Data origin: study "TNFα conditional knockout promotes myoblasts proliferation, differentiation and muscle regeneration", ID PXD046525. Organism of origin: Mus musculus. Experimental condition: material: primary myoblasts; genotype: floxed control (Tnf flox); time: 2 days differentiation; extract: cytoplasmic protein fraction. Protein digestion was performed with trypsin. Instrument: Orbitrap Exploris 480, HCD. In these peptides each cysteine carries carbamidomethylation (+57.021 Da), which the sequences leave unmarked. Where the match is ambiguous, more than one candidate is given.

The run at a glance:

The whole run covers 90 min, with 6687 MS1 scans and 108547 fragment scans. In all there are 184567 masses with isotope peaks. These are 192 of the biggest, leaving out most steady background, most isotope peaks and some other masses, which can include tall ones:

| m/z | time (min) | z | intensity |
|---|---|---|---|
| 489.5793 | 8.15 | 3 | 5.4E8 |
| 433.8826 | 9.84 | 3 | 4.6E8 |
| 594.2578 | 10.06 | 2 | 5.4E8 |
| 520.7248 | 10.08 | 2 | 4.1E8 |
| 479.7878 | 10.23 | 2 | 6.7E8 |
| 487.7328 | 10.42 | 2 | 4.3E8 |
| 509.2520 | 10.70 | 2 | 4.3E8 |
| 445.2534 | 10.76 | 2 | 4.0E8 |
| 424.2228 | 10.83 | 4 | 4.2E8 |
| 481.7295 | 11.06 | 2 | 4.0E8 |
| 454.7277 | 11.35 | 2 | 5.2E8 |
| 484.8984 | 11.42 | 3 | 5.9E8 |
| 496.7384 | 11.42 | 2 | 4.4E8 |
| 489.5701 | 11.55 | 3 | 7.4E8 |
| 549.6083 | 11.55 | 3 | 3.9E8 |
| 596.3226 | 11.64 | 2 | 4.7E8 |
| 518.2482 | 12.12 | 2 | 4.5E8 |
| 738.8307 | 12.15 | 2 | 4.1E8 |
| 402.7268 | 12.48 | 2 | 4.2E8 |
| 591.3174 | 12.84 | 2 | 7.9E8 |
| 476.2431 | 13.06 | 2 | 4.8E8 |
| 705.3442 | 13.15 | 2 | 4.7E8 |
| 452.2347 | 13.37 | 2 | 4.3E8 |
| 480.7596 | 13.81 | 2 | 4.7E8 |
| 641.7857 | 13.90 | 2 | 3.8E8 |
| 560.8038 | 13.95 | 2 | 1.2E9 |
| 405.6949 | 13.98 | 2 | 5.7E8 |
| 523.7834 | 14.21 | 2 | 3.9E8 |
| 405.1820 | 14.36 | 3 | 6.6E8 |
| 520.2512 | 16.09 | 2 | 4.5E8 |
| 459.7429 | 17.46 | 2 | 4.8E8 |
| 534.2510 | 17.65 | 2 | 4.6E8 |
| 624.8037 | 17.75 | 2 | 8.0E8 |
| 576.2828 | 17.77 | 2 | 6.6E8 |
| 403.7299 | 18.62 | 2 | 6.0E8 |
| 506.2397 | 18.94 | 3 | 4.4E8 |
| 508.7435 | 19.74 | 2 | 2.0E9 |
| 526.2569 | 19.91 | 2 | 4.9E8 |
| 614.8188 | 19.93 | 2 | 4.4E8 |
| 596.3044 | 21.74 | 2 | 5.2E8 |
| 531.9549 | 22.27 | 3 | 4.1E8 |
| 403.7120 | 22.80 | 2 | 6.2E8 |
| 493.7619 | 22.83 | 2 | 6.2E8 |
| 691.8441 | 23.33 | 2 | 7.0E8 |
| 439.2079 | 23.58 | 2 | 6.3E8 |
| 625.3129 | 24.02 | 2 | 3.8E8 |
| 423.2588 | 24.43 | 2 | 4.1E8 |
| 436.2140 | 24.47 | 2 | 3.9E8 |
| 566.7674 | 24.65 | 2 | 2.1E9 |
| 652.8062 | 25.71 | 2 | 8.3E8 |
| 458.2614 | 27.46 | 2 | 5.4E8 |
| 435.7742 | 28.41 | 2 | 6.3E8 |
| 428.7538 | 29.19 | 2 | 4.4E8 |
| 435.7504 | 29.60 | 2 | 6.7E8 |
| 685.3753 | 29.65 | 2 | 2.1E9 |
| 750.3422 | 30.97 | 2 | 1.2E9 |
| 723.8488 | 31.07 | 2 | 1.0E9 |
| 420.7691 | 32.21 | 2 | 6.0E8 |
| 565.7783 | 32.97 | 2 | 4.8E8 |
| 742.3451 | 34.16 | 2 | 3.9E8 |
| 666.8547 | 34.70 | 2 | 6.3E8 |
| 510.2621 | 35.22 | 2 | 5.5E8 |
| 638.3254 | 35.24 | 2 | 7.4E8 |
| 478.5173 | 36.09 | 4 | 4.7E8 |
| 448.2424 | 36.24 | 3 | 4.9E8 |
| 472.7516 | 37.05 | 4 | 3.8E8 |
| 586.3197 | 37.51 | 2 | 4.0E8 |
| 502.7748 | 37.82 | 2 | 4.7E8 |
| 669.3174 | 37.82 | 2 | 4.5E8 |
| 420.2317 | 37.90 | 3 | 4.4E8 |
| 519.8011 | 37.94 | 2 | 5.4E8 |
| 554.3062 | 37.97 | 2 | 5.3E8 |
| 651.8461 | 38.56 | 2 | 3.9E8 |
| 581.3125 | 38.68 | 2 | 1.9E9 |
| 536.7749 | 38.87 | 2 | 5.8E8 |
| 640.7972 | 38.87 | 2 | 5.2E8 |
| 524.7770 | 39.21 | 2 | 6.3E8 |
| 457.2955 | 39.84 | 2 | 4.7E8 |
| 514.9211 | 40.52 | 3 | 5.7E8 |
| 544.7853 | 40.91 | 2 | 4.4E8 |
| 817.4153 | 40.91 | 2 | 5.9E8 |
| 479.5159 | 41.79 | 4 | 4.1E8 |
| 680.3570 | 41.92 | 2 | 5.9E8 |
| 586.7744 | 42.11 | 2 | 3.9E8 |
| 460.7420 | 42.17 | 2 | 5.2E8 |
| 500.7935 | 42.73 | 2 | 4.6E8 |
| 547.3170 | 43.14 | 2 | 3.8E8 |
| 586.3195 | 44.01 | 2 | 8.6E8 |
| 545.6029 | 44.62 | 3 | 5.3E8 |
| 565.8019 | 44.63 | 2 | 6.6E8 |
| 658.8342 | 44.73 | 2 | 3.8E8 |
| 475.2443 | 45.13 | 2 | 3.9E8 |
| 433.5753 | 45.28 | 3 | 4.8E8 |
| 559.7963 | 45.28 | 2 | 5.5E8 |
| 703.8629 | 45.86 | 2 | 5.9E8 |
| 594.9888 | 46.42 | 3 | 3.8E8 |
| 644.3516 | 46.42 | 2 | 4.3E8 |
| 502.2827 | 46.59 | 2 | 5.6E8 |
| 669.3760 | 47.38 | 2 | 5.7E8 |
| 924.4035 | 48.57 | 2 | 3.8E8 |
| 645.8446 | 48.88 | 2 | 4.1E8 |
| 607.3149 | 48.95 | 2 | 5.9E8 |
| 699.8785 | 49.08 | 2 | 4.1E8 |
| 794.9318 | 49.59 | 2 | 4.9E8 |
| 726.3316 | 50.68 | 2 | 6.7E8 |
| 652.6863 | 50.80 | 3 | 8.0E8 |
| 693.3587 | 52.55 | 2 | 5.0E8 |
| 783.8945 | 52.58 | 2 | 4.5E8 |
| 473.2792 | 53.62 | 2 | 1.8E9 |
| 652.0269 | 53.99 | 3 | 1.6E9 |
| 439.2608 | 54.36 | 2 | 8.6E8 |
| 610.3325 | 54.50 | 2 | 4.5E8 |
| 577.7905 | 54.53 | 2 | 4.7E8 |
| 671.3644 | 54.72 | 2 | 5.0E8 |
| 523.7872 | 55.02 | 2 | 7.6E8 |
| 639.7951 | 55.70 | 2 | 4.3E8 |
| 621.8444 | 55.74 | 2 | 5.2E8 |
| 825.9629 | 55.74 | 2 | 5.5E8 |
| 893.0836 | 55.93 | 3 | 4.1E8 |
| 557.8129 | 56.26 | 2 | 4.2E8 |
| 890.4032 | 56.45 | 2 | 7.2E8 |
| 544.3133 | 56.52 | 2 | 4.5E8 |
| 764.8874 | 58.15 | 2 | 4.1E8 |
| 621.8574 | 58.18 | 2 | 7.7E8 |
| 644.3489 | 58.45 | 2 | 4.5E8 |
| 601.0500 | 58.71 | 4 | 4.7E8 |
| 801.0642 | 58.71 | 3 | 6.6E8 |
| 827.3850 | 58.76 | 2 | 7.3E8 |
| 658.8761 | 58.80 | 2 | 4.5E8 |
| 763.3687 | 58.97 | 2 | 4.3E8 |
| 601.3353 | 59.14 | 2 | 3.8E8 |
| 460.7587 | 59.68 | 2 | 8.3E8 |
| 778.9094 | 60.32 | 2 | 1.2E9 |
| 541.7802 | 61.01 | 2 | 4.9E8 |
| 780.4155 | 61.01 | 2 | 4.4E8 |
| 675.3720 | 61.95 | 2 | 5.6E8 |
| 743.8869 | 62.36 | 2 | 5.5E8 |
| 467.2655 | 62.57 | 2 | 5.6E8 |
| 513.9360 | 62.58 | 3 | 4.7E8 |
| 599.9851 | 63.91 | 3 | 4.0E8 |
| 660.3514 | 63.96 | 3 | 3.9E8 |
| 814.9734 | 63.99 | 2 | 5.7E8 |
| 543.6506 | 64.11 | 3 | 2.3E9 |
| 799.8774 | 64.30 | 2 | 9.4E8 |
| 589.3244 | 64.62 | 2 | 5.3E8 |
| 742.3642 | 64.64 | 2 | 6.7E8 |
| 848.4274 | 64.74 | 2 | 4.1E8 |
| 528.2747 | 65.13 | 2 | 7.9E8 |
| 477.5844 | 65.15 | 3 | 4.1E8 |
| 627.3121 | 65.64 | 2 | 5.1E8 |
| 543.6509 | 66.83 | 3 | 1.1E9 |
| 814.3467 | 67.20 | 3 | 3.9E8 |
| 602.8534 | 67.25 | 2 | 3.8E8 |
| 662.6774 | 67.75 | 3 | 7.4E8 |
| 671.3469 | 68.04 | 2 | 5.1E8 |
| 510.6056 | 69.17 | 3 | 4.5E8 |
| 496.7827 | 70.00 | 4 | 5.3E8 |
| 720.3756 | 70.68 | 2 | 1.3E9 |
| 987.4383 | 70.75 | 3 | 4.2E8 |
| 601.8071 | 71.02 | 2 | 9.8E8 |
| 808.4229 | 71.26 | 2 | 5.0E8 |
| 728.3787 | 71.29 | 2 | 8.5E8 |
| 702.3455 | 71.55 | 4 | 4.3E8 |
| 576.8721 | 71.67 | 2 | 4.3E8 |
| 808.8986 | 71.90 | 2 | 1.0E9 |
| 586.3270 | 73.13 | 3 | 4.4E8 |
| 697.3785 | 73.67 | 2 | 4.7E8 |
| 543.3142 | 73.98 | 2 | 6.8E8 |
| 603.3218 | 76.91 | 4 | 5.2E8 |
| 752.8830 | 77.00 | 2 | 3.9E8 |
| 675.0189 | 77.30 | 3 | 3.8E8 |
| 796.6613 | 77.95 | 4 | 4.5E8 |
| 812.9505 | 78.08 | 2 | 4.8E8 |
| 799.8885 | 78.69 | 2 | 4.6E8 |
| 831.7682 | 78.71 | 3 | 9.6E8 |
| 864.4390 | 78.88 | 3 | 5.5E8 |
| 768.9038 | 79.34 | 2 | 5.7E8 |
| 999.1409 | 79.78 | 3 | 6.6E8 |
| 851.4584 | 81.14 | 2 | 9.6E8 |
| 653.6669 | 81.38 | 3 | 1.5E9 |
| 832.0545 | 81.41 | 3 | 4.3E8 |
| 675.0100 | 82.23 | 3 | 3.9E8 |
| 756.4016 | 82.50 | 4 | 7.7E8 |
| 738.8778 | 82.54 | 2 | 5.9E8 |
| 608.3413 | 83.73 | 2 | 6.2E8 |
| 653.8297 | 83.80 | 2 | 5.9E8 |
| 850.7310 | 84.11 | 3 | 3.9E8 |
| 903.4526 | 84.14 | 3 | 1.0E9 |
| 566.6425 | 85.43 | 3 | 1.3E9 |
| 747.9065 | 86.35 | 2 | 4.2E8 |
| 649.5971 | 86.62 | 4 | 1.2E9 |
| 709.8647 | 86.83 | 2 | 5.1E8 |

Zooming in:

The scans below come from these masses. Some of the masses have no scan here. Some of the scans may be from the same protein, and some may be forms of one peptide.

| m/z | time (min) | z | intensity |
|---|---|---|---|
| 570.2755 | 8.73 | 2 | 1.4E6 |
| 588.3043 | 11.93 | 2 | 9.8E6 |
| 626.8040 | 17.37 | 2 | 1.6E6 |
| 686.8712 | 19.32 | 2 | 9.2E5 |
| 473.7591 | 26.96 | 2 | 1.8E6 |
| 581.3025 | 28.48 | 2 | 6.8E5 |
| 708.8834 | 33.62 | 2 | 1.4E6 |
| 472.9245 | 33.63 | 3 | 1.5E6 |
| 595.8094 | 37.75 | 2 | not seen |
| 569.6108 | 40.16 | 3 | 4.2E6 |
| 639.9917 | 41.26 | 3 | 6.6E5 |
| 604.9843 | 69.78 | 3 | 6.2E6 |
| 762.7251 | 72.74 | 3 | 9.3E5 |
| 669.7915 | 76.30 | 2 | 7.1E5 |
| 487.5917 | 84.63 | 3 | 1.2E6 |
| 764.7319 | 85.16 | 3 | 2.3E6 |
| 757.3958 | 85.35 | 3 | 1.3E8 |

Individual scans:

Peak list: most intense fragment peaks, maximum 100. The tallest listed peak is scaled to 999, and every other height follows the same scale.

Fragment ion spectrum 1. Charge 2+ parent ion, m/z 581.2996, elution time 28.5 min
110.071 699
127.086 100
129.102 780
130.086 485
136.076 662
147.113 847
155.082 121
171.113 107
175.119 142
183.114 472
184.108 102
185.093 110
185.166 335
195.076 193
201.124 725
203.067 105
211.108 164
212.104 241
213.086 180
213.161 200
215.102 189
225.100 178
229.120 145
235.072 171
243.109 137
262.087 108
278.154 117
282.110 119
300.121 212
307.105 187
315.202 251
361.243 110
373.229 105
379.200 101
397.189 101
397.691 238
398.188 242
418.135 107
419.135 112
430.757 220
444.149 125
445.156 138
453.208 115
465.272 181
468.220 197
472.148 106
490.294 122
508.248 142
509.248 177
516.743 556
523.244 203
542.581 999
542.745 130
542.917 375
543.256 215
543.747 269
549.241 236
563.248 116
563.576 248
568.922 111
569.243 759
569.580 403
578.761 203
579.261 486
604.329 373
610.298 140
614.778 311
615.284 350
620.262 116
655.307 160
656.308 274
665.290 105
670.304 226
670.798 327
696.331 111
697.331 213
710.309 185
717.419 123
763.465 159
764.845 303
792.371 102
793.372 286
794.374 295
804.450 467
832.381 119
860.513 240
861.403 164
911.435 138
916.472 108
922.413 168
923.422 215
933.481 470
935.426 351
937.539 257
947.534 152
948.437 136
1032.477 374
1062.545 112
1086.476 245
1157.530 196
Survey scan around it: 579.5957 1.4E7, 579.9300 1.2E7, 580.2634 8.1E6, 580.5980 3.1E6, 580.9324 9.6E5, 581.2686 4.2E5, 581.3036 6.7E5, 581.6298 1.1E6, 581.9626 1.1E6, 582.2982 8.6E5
Proposed peptides:
- EVESLNETLK (90%)
Peak labels: 147.11 = y1 | 361.24 = y3 | 490.29 = y4 | 604.33 = y5 | 717.42 = y6 | 804.45 = y7 | 933.48 = y8 | 229.12 = b2 | 129.10 = y1-18 | 130.09 = y1-17 | 916.47 = y8-17 | 211.11 = b2-18 | 201.12 = a2

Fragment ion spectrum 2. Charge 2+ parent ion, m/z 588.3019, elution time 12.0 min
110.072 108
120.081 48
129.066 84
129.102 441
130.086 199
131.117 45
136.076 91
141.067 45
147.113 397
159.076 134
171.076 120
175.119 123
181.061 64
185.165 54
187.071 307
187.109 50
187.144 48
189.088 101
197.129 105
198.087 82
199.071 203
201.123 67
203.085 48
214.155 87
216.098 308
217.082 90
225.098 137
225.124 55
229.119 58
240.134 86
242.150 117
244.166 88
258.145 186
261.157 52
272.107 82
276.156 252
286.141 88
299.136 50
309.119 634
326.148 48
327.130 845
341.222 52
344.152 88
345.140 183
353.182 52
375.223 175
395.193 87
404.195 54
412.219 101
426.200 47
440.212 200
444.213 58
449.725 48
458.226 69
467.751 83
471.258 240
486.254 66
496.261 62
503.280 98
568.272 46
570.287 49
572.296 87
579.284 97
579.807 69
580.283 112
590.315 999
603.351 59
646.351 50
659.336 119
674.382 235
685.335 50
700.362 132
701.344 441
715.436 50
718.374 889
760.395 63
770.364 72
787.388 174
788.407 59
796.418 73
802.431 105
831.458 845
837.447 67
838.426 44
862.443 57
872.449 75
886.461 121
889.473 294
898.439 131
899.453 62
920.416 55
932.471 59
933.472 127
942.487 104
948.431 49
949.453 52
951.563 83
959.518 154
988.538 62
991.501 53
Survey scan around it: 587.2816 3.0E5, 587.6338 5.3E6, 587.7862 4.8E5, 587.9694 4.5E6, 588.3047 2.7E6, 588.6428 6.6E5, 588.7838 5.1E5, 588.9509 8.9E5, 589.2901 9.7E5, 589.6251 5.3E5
Proposed peptides:
- ESQLQSQVEK (99%)
Peak labels: 147.11 = y1 | 276.16 = y2 | 375.22 = y3 | 503.28 = y4 | 590.32 = y5 | 718.37 = y6 | 831.46 = y7 | 959.52 = y8 | 217.08 = b2 | 345.14 = b3 | 458.23 = b4 | 129.10 = y1-18 | 130.09 = y1-17 | 258.15 = y2-18 | 486.25 = y4-17 | 700.36 = y6-18 | 701.34 = y6-17 | 942.49 = y8-17 | 471.26 = y8-18^2 | 199.07 = b2-18 | 327.13 = b3-18 | 440.21 = b4-18 | 568.27 = b5-18 | 189.09 = a2 | 198.09 = int(SQ-18) | 201.12 = int(VE-28) | 214.16 = int(QL-28) | 216.10 = int(SQ) | 229.12 = int(VE) | 242.15 = int(QL)
Probable co-eluting peptide: GEVSQAQNTLK (2+, m/z 587.81): 187.07 = b2 | 286.14 = b3 | 674.38 = y6 | 889.47 = y8 | 988.54 = y9

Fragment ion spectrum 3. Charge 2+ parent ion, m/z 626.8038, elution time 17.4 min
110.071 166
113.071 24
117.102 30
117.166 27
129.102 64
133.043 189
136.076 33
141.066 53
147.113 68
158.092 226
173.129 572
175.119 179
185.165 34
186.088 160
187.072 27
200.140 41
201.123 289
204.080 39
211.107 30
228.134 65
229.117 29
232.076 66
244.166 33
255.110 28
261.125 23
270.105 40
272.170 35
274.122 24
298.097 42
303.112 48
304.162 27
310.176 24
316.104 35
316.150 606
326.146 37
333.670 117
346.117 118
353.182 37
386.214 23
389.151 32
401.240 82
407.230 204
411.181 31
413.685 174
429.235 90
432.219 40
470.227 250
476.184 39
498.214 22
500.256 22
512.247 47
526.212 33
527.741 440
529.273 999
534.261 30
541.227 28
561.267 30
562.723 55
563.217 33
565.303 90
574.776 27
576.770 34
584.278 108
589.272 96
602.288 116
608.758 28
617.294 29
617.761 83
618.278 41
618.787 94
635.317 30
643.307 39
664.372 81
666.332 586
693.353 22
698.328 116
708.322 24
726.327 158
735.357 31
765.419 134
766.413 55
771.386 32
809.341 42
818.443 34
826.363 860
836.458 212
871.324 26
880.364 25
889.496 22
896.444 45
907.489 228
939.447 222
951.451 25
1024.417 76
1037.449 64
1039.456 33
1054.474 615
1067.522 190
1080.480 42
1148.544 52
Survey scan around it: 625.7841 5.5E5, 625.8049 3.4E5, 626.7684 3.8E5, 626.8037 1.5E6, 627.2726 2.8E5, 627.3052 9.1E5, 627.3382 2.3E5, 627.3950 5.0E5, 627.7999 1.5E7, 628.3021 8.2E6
Proposed peptides:
- NACAATVGTPYK (99%)
Peak labels: 147.11 = y1 | 310.18 = y2 | 407.23 = y3 | 565.30 = y5 | 664.37 = y6 | 765.42 = y7 | 836.46 = y8 | 907.49 = y9 | 1067.52 = y10 | 534.26 = y10^2 | 186.09 = b2 | 346.12 = b3 | 129.10 = y1-18 | 818.44 = y8-18 | 561.27 = y11-17^2 | 158.09 = a2 | 618.28 = precursor-17^2 | 133.04 = imm. C(cam) | 136.08 = imm. Y

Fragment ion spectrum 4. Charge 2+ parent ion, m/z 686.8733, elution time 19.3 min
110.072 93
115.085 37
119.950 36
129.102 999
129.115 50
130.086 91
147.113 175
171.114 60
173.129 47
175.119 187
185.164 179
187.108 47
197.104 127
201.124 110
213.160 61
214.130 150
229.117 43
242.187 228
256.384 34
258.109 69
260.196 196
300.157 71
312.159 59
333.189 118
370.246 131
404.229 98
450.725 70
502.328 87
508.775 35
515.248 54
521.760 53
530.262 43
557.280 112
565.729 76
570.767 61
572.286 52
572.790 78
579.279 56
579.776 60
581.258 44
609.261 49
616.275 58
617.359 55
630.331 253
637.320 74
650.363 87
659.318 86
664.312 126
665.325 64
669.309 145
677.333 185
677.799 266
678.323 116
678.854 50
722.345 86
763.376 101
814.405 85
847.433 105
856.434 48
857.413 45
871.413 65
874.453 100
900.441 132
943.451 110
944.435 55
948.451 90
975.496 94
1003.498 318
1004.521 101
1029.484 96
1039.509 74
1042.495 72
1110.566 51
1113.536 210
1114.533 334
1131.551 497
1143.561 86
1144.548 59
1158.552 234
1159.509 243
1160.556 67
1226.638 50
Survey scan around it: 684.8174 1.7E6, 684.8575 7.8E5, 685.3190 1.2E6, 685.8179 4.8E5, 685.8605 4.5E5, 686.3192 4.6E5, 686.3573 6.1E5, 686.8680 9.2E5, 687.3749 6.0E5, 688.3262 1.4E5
Proposed peptides:
- LKQEQEDLELK (99%)
Peak labels: 147.11 = y1 | 260.20 = y2 | 502.33 = y4 | 617.36 = y5 | 874.45 = y7 | 1003.50 = y8 | 1131.55 = y9 | 630.33 = y10^2 | 242.19 = b2 | 370.25 = b3 | 871.41 = b7 | 1113.54 = b9 | 557.28 = b9^2 | 1226.64 = b10 | 129.10 = y1-18 | 130.09 = y1-17 | 856.43 = y7-18 | 857.41 = y7-17 | 1114.53 = y9-17

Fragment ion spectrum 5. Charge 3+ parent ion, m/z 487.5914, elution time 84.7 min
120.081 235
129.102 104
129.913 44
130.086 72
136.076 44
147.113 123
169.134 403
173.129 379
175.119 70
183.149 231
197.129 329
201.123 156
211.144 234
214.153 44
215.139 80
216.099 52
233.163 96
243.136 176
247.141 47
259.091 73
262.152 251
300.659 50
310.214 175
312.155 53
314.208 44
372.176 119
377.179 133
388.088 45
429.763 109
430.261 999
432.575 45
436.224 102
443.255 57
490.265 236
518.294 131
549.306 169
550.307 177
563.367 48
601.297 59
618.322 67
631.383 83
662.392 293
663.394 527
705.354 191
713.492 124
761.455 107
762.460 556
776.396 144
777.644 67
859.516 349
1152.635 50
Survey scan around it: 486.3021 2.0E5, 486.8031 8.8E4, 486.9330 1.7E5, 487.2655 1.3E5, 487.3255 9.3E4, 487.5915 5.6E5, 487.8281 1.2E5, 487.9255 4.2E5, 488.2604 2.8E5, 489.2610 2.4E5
Proposed peptides:
- SLLEELASQLDSR (99%)
Peak labels: 175.12 = y1 | 262.15 = y2 | 377.18 = y3 | 490.27 = y4 | 618.32 = y5 | 705.35 = y6 | 776.40 = y7 | 201.12 = b2 | 314.21 = b3 | 443.26 = b4 | 601.30 = y5-17 | 300.66 = y5-18^2 | 173.13 = a2 | 372.18 = int(LEE)

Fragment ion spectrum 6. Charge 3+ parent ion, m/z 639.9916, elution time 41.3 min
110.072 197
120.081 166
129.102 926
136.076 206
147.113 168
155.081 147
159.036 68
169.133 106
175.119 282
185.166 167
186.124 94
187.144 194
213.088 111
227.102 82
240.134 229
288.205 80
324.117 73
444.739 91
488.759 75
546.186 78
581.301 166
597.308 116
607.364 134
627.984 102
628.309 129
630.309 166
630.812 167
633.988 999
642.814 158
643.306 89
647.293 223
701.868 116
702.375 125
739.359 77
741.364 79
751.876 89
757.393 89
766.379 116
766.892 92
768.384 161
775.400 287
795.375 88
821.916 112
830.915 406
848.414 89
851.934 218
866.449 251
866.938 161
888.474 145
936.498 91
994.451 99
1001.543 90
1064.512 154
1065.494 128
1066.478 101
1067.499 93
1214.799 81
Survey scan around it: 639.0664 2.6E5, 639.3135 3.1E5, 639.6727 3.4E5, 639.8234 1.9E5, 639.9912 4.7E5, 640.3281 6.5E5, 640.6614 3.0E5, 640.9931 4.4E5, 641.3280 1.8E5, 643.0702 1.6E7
Proposed peptides:
- EKEEQICLLKEDLDR (99%)
Peak labels: 175.12 = y1 | 647.29 = y5 | 775.40 = y6 | 888.47 = y7 | 444.74 = y7^2 | 1001.54 = y8 | 581.30 = y9^2 | 701.87 = y11^2 | 766.38 = y12^2 | 830.92 = y13^2 | 757.39 = y6-18 | 821.92 = y13-18^2 | 240.13 = b2-18 | 739.36 = b6-18 | 633.99 = precursor-18^3 | 702.38 = y11^2 iso1

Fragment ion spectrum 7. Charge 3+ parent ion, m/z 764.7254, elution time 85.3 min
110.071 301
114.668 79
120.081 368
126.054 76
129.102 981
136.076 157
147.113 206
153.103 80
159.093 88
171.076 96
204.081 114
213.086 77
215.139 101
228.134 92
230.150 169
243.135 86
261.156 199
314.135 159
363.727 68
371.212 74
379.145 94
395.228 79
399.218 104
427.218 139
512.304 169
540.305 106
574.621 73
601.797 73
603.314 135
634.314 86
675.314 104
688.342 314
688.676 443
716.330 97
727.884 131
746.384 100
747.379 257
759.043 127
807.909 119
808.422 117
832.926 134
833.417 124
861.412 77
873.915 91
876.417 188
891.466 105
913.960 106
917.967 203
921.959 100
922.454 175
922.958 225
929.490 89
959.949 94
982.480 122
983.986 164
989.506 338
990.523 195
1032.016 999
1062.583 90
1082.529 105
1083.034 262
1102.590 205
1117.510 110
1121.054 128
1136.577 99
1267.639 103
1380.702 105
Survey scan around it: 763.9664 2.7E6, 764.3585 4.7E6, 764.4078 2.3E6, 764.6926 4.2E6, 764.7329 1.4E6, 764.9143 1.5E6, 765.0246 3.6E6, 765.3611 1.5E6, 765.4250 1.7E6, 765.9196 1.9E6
Proposed peptides:
- KTPMGIILDALEQQEDNINK plus a sodium ion in place of a proton (+21.982 Da), site not determined (40%)
Peak labels: 147.11 = y1 | 261.16 = y2 | 603.31 = y5 | 1117.51 = y9 | 917.97 = y16^2 | 1032.02 = y18^2 | 688.34 = y18^3 | 1082.53 = y19^2 | 230.15 = b2 | 1062.58 = b10 | 959.95 = b17^2 | 129.10 = y1-18 | 759.04 = precursor-17^3 | 688.68 = y18^3 iso1 | 1083.03 = y19^2 iso1

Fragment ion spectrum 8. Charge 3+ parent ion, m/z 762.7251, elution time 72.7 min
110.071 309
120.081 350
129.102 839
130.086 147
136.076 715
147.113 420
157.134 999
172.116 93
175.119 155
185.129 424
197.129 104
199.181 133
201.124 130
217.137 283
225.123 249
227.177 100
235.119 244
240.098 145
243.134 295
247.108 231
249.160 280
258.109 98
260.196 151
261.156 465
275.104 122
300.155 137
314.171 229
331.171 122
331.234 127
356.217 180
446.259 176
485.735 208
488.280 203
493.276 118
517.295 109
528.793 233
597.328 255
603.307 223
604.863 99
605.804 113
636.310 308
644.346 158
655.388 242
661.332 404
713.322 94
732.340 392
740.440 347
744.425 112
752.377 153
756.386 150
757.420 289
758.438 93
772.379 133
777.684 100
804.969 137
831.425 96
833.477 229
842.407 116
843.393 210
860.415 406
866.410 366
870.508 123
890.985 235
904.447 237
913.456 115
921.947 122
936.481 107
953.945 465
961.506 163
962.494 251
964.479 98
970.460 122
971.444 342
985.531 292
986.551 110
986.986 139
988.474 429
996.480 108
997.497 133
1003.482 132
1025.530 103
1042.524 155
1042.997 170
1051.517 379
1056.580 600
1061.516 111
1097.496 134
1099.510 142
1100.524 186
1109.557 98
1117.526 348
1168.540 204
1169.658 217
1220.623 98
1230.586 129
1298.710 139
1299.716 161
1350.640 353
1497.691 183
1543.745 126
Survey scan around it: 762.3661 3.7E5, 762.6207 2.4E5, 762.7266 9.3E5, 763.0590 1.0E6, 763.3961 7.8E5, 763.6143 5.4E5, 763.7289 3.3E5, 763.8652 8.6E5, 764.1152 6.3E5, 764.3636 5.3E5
Proposed peptides:
- KTPM[Oxidation]GIILDALEQQEDNINK (99%)
Peak labels: 147.11 = y1 | 261.16 = y2 | 488.28 = y4 | 603.31 = y5 | 732.34 = y6 | 860.42 = y7 | 988.47 = y8 | 1117.53 = y9 | 1230.59 = y10 | 644.35 = b6 | 757.42 = b7 | 870.51 = b8 | 985.53 = b9 | 493.28 = b9^2 | 1056.58 = b10 | 528.79 = b10^2 | 1169.66 = b11 | 1298.71 = b12 | 129.10 = y1-18 | 130.09 = y1-17 | 842.41 = y7-18 | 843.39 = y7-17 | 970.46 = y8-18 | 971.44 = y8-17 | 485.74 = y8-18^2 | 1099.51 = y9-18 | 1061.52 = b19-18^2 | 300.16 = int(LDA) | 314.17 = int(ALE) | 1299.72 = b12 iso1

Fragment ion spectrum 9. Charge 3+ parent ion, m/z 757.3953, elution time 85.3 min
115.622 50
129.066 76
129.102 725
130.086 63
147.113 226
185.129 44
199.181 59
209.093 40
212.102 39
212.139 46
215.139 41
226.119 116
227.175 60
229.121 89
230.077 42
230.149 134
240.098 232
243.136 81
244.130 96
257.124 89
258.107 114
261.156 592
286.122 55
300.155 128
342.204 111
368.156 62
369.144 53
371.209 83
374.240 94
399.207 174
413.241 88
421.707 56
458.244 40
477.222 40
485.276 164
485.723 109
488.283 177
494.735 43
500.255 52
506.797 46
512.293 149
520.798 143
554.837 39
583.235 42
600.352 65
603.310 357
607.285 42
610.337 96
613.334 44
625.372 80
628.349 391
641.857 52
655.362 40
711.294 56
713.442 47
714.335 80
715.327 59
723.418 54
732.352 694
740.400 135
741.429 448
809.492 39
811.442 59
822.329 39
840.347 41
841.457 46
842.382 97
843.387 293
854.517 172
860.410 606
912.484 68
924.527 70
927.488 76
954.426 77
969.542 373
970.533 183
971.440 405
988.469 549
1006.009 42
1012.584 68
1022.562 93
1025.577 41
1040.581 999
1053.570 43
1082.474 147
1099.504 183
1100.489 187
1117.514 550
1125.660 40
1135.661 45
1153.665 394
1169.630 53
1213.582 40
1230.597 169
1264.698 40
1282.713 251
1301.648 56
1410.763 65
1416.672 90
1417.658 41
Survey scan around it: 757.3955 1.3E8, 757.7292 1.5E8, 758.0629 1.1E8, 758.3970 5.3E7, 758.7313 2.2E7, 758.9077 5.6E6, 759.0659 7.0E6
Against scan 8, this peptide measures about 15.99 Da lighter. The peaks in common include that scan's y2, y4, y5, y6, y7, y8, y9 and y10. Shifted by that mass, divided by the ion's charge: scan 8's b6 to 628.35, b7 to 741.43, b8 to 854.52, b9 to 969.54, b9^2 to 485.28.
Proposed peptides:
- KTPMGIILDALEQQEDNINK (99%)
Peak labels: 147.11 = y1 | 261.16 = y2 | 374.24 = y3 | 488.28 = y4 | 603.31 = y5 | 732.35 = y6 | 860.41 = y7 | 988.47 = y8 | 494.74 = y8^2 | 1117.51 = y9 | 1230.60 = y10 | 1416.67 = y12 | 230.15 = b2 | 458.24 = b4 | 628.35 = b6 | 741.43 = b7 | 854.52 = b8 | 969.54 = b9 | 485.28 = b9^2 | 1040.58 = b10 | 520.80 = b10^2 | 1153.67 = b11 | 1282.71 = b12 | 641.86 = b12^2 | 1410.76 = b13 | 129.10 = y1-18 | 130.09 = y1-17 | 244.13 = y2-17 | 714.34 = y6-18 | 715.33 = y6-17 | 843.39 = y7-17 | 421.71 = y7-18^2 | 971.44 = y8-17 | 1099.50 = y9-18 | 1100.49 = y9-17 | 607.29 = y10-17^2 | 212.14 = b2-18 | 610.34 = b6-18 | 723.42 = b7-18 | 1022.56 = b10-18 | 1135.66 = b11-18 | 1264.70 = b12-18 | 600.35 = a6 | 713.44 = a7 | 1012.58 = a10 | 185.13 = int(AL) | 199.18 = int(II-28) | 215.14 = int(LE-28) | 227.18 = int(II) | 230.08 = int(DN) | 240.10 = int(EQ-18) | 243.14 = int(LE) | 257.12 = int(QQ) | 258.11 = int(EQ) | 286.12 = int(PMG) | 300.16 = int(LDA) | 342.20 = int(ILD) | 399.21 = int(PMGI) | 413.24 = int(ILDA) | 512.29 = int(PMGII) | 625.37 = int(PMGIIL)

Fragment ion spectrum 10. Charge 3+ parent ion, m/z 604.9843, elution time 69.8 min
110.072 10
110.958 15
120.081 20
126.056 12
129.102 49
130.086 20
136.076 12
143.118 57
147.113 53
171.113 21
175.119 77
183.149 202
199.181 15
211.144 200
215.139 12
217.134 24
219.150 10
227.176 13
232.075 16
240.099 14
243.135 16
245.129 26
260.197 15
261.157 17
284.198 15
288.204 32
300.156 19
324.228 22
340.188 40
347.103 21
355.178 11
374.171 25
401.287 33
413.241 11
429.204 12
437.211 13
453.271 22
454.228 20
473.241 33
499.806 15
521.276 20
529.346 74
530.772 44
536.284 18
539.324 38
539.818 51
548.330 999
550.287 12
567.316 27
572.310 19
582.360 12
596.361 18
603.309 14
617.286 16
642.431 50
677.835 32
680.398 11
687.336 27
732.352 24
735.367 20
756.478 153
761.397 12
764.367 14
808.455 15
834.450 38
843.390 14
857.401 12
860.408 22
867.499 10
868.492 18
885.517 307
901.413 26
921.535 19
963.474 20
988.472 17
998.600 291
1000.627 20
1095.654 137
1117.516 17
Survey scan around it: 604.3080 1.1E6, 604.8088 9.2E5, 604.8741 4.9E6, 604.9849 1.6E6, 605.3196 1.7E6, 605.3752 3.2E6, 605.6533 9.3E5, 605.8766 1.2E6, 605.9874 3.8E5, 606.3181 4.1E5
Compared with scan 9, this peptide measures about 457.23 Da lighter. The peaks in common include scan 9's y1, y2, y5, y6, y7, y8 and y9. Moved by the same mass: that scan's b6 to 171.11 (b2 here), b7 to 284.20 (b3 here).
Proposed peptides:
- GIILDALEQQEDNINK (90%)
Peak labels: 147.11 = y1 | 261.16 = y2 | 603.31 = y5 | 732.35 = y6 | 860.41 = y7 | 988.47 = y8 | 1117.52 = y9 | 171.11 = b2 | 284.20 = b3 | 129.10 = y1-18 | 130.09 = y1-17 | 843.39 = y7-17 | 143.12 = a2

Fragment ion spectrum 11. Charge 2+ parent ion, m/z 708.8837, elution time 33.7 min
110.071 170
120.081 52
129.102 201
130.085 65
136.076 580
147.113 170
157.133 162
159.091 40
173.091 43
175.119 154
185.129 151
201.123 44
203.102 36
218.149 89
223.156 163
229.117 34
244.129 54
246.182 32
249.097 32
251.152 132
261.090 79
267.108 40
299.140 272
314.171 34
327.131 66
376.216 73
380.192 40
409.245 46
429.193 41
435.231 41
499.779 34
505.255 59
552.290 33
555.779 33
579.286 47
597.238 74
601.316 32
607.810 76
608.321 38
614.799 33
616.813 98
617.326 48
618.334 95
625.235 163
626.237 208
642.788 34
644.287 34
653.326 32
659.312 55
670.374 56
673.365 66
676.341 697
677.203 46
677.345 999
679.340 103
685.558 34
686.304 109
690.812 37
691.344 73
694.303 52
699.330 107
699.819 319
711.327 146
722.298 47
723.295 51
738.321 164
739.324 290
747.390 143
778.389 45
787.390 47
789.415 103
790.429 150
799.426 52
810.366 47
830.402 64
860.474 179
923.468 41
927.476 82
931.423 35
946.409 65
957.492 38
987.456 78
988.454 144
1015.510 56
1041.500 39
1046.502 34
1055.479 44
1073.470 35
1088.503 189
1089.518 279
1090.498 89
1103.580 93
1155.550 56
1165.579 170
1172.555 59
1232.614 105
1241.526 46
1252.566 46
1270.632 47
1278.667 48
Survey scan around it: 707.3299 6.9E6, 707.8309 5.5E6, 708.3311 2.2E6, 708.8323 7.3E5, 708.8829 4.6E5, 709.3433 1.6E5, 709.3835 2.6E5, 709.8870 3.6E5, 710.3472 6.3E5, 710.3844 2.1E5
Proposed peptides:
- ALEDKLELESAAK (99%)
Peak labels: 147.11 = y1 | 218.15 = y2 | 376.22 = y4 | 505.26 = y5 | 618.33 = y6 | 747.39 = y7 | 860.47 = y8 | 1103.58 = y10 | 552.29 = y10^2 | 1232.61 = y11 | 616.81 = y11^2 | 673.37 = y12^2 | 185.13 = b2 | 314.17 = b3 | 429.19 = b4 | 670.37 = b6 | 799.43 = b7 | 1270.63 = b12 | 129.10 = y1-18 | 130.09 = y1-17 | 201.12 = y2-17 | 601.32 = y6-17 | 607.81 = y11-18^2 | 608.32 = y11-17^2 | 555.78 = b10-18^2 | 157.13 = a2
Probable co-eluting peptide: WGDEHIPGSPYR (2+, m/z 707.33): 175.12 = y1 | 435.23 = y3 | 579.29 = y5 | 625.24 = b5 | 676.34 = y6 | 789.42 = y7

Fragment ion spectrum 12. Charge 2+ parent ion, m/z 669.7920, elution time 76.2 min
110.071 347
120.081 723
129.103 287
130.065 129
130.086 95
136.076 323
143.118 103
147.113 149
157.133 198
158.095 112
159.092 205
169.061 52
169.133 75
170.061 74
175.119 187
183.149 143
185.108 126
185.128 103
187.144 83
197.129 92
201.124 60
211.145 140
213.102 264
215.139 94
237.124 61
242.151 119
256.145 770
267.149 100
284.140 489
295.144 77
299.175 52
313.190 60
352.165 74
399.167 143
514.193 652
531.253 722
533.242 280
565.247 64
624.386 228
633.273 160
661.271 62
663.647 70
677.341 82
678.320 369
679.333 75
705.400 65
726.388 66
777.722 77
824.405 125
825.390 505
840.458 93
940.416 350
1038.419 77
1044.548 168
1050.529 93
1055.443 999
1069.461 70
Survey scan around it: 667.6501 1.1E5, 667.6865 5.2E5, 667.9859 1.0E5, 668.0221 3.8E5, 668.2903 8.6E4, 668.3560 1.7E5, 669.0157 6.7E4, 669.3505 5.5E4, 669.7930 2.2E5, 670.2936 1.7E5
Proposed peptides:
- [Delta:H(2)C(2)]-AWDDFFPGSDR (85%)
Peak labels: 175.12 = y1 | 531.25 = y5 | 678.32 = y6 | 825.39 = y7 | 940.42 = y8 | 1055.44 = y9 | 284.14 = b2 | 399.17 = b3 | 514.19 = b4 | 1038.42 = y9-17 | 256.15 = a2 | 267.15 = int(FF-28) | 295.14 = int(FF) | 120.08 = imm. F | 159.09 = imm. W

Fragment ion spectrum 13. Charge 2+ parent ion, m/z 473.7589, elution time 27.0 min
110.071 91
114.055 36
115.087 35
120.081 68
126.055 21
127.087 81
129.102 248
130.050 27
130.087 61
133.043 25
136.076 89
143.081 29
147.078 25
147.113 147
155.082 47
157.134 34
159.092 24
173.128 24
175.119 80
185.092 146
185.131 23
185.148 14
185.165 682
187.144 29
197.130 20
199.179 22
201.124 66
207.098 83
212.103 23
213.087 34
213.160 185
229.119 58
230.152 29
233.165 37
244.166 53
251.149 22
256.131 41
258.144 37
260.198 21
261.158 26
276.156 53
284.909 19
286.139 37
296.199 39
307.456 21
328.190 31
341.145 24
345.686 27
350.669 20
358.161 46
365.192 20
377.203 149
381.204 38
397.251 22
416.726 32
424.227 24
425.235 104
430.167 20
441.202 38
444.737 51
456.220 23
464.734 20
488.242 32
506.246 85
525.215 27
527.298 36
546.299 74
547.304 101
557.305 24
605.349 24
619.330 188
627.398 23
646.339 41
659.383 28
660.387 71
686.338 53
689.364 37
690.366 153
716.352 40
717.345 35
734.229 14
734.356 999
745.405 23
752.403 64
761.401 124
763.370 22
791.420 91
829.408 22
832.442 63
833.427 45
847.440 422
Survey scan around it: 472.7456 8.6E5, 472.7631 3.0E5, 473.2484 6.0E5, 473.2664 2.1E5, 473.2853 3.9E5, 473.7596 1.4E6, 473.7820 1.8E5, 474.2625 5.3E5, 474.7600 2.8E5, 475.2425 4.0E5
Proposed peptides:
- VLDLETEK (99%)
Peak labels: 147.11 = y1 | 276.16 = y2 | 377.20 = y3 | 506.25 = y4 | 619.33 = y5 | 734.36 = y6 | 847.44 = y7 | 424.23 = y7^2 | 213.16 = b2 | 328.19 = b3 | 129.10 = y1-18 | 130.09 = y1-17 | 258.14 = y2-18 | 716.35 = y6-18 | 185.17 = a2 | 201.12 = int(LD-28) | 229.12 = int(LD) | 358.16 = int(DLE)

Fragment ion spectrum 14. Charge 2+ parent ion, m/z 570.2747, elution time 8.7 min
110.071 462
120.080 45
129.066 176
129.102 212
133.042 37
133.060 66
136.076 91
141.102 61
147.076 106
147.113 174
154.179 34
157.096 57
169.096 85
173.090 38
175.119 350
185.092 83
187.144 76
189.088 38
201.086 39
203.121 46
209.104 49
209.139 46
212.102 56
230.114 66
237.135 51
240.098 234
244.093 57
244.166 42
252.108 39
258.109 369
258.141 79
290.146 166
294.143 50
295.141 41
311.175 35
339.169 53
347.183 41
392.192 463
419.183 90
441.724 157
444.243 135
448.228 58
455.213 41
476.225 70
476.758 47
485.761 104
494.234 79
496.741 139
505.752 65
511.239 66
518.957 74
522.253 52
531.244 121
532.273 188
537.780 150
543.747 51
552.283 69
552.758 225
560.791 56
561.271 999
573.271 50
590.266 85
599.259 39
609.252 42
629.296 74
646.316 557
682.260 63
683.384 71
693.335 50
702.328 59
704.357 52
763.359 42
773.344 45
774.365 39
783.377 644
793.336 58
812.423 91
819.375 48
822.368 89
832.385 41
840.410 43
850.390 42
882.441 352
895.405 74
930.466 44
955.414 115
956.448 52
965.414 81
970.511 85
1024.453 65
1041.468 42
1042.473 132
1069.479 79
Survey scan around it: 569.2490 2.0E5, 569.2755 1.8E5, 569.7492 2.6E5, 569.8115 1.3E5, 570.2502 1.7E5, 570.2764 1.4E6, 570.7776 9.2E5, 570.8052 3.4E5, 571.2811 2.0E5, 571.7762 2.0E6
Proposed peptides:
- EQVHNLEDR (99%)
Peak labels: 175.12 = y1 | 290.15 = y2 | 419.18 = y3 | 532.27 = y4 | 646.32 = y5 | 783.38 = y6 | 392.19 = y6^2 | 882.44 = y7 | 441.72 = y7^2 | 505.75 = y8^2 | 258.11 = b2 | 494.23 = b4 | 850.39 = b7 | 965.41 = b8 | 629.30 = y5-17 | 496.74 = y8-18^2 | 240.10 = b2-18 | 339.17 = b3-18 | 476.23 = b4-18 | 590.27 = b5-18 | 832.39 = b7-18 | 230.11 = a2 | 561.27 = precursor-18^2 | 209.14 = int(VH-28) | 237.14 = int(VH) | 252.11 = int(HN) | 110.07 = imm. H

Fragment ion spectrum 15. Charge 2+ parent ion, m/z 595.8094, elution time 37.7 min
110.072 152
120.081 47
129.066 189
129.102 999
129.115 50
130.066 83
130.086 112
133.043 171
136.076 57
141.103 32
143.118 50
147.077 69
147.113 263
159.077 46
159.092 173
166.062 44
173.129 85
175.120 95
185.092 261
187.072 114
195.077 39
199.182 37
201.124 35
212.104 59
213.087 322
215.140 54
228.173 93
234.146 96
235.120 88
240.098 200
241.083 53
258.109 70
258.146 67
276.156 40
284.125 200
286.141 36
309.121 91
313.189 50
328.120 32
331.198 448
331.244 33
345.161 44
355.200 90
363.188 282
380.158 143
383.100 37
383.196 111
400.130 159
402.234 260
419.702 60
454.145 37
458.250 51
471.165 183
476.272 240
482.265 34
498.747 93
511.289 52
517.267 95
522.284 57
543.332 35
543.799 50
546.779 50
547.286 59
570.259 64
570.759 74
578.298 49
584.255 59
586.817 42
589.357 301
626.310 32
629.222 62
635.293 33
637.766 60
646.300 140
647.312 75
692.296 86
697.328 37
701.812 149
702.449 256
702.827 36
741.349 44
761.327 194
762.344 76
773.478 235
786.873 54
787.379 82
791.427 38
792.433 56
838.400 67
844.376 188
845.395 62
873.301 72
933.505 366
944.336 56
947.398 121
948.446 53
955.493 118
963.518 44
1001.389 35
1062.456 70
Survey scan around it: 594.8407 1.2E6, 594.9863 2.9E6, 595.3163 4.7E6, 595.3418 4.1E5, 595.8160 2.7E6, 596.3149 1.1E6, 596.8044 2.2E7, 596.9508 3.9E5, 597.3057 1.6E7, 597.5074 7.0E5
Proposed peptides:
- EQCALLLSEK (99%)
Peak labels: 147.11 = y1 | 276.16 = y2 | 363.19 = y3 | 476.27 = y4 | 589.36 = y5 | 773.48 = y7 | 933.51 = y8 | 258.11 = b2 | 129.10 = y1-18 | 130.09 = y1-17 | 258.15 = y2-18 | 458.25 = y8-18^2 | 522.28 = y9-18^2 | 240.10 = b2-18 | 241.08 = b2-17 | 400.13 = b3-18 | 471.17 = b4-18 | 584.26 = b5-18 | 697.33 = b6-18 | 345.16 = int(CAL) | 133.04 = imm. C(cam)

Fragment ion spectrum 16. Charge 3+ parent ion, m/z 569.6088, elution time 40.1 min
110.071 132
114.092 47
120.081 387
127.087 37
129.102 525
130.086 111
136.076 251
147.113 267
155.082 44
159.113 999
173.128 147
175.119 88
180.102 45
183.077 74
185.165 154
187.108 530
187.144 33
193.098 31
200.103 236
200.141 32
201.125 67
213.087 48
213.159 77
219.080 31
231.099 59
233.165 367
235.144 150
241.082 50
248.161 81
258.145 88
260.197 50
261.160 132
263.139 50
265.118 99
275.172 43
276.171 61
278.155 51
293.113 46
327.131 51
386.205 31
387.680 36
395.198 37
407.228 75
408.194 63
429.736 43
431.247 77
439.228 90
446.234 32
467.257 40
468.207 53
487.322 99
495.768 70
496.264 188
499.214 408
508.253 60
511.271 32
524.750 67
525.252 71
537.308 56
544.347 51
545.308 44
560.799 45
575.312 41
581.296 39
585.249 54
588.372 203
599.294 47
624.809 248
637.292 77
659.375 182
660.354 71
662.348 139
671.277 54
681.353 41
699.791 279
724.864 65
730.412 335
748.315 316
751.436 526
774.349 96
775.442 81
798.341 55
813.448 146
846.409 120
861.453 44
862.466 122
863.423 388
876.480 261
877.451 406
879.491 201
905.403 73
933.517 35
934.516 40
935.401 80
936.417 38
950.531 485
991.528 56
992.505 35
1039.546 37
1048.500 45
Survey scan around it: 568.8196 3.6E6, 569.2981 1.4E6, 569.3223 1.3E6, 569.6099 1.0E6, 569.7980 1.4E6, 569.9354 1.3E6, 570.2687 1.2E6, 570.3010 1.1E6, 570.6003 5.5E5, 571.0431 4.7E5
Proposed peptides:
- EESISILHEEYETK (90%)
Peak labels: 147.11 = y1 | 248.16 = y2 | 798.34 = y6 | 935.40 = y7 | 468.21 = y7^2 | 1048.50 = y8 | 524.75 = y8^2 | 581.30 = y9^2 | 624.81 = y10^2 | 681.35 = y11^2 | 724.86 = y12^2 | 129.10 = y1-18 | 130.09 = y1-17 | 180.10 = y3-18^2 | 241.08 = b2-18 | 446.23 = b8-18^2 | 231.10 = a2 | 110.07 = imm. H | 136.08 = imm. Y | 525.25 = y8^2 iso1
Probable co-eluting peptide: SVAQYTGGIIK (2+, m/z 568.82): 187.11 = b2 | 258.15 = b3 | 260.20 = y2 | 386.21 = b4 | 487.32 = y5 | 588.37 = y6 | 751.44 = y7 | 879.49 = y8 | 950.53 = y9

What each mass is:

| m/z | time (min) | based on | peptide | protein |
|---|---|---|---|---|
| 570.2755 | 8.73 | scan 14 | EQVHNLEDR | Golga4 |
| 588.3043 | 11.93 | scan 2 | ESQLQSQVEK | Golga4 |
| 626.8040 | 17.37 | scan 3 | NACAATVGTPYK | Golga4 |
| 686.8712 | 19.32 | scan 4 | LKQEQEDLELK | Golga4 |
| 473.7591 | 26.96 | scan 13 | VLDLETEK | Golga4 |
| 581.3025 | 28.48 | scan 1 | EVESLNETLK | Golga4 |
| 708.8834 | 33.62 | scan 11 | ALEDKLELESAAK | Golga4 |
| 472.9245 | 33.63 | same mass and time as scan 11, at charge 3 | ALEDKLELESAAK | Golga4 |
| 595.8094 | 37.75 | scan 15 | EQCALLLSEK | Golga4 |
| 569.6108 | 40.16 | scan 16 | EESISILHEEYETK | Golga4 |
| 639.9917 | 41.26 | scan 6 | EKEEQICLLKEDLDR | Golga4 |
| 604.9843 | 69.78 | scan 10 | GIILDALEQQEDNINK | Arl6ip5 |
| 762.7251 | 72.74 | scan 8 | KTPM[Oxidation]GIILDALEQQEDNINK | Arl6ip5 |
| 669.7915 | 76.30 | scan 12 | [Delta:H(2)C(2)]-AWDDFFPGSDR | Arl6ip5 |
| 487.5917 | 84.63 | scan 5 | SLLEELASQLDSR | Golga4 |
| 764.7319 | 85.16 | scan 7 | KTPMGIILDALEQQEDNINK with a sodium ion in place of a proton (+21.982 Da) (unlocalised) (only a guess) | Arl6ip5, if the peptide is right |
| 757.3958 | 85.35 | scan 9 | KTPMGIILDALEQQEDNINK | Arl6ip5 |

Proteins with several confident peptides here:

- Scans 1, 2, 3, 4, 5, 6, 11, 13, 14, 15 and 16: 11 peptides of Golgin subfamily A member 4 (Golga4, Q91VW5). These scans cover residues 327-336, 848-855, 951-964, 1144-1153, 1223-1235, 1491-1505, 1555-1564, 1639-1651, 1990-2000, 2141-2149 and 2156-2167 of its 2238 residues.
- Scans 8, 9, 10 and 12: 3 peptides of PRA1 family protein 3 (Arl6ip5, Q8R5J9). These scans cover residues 10-20 and 159-178 of its 188 residues. Scan 7 may belong here too.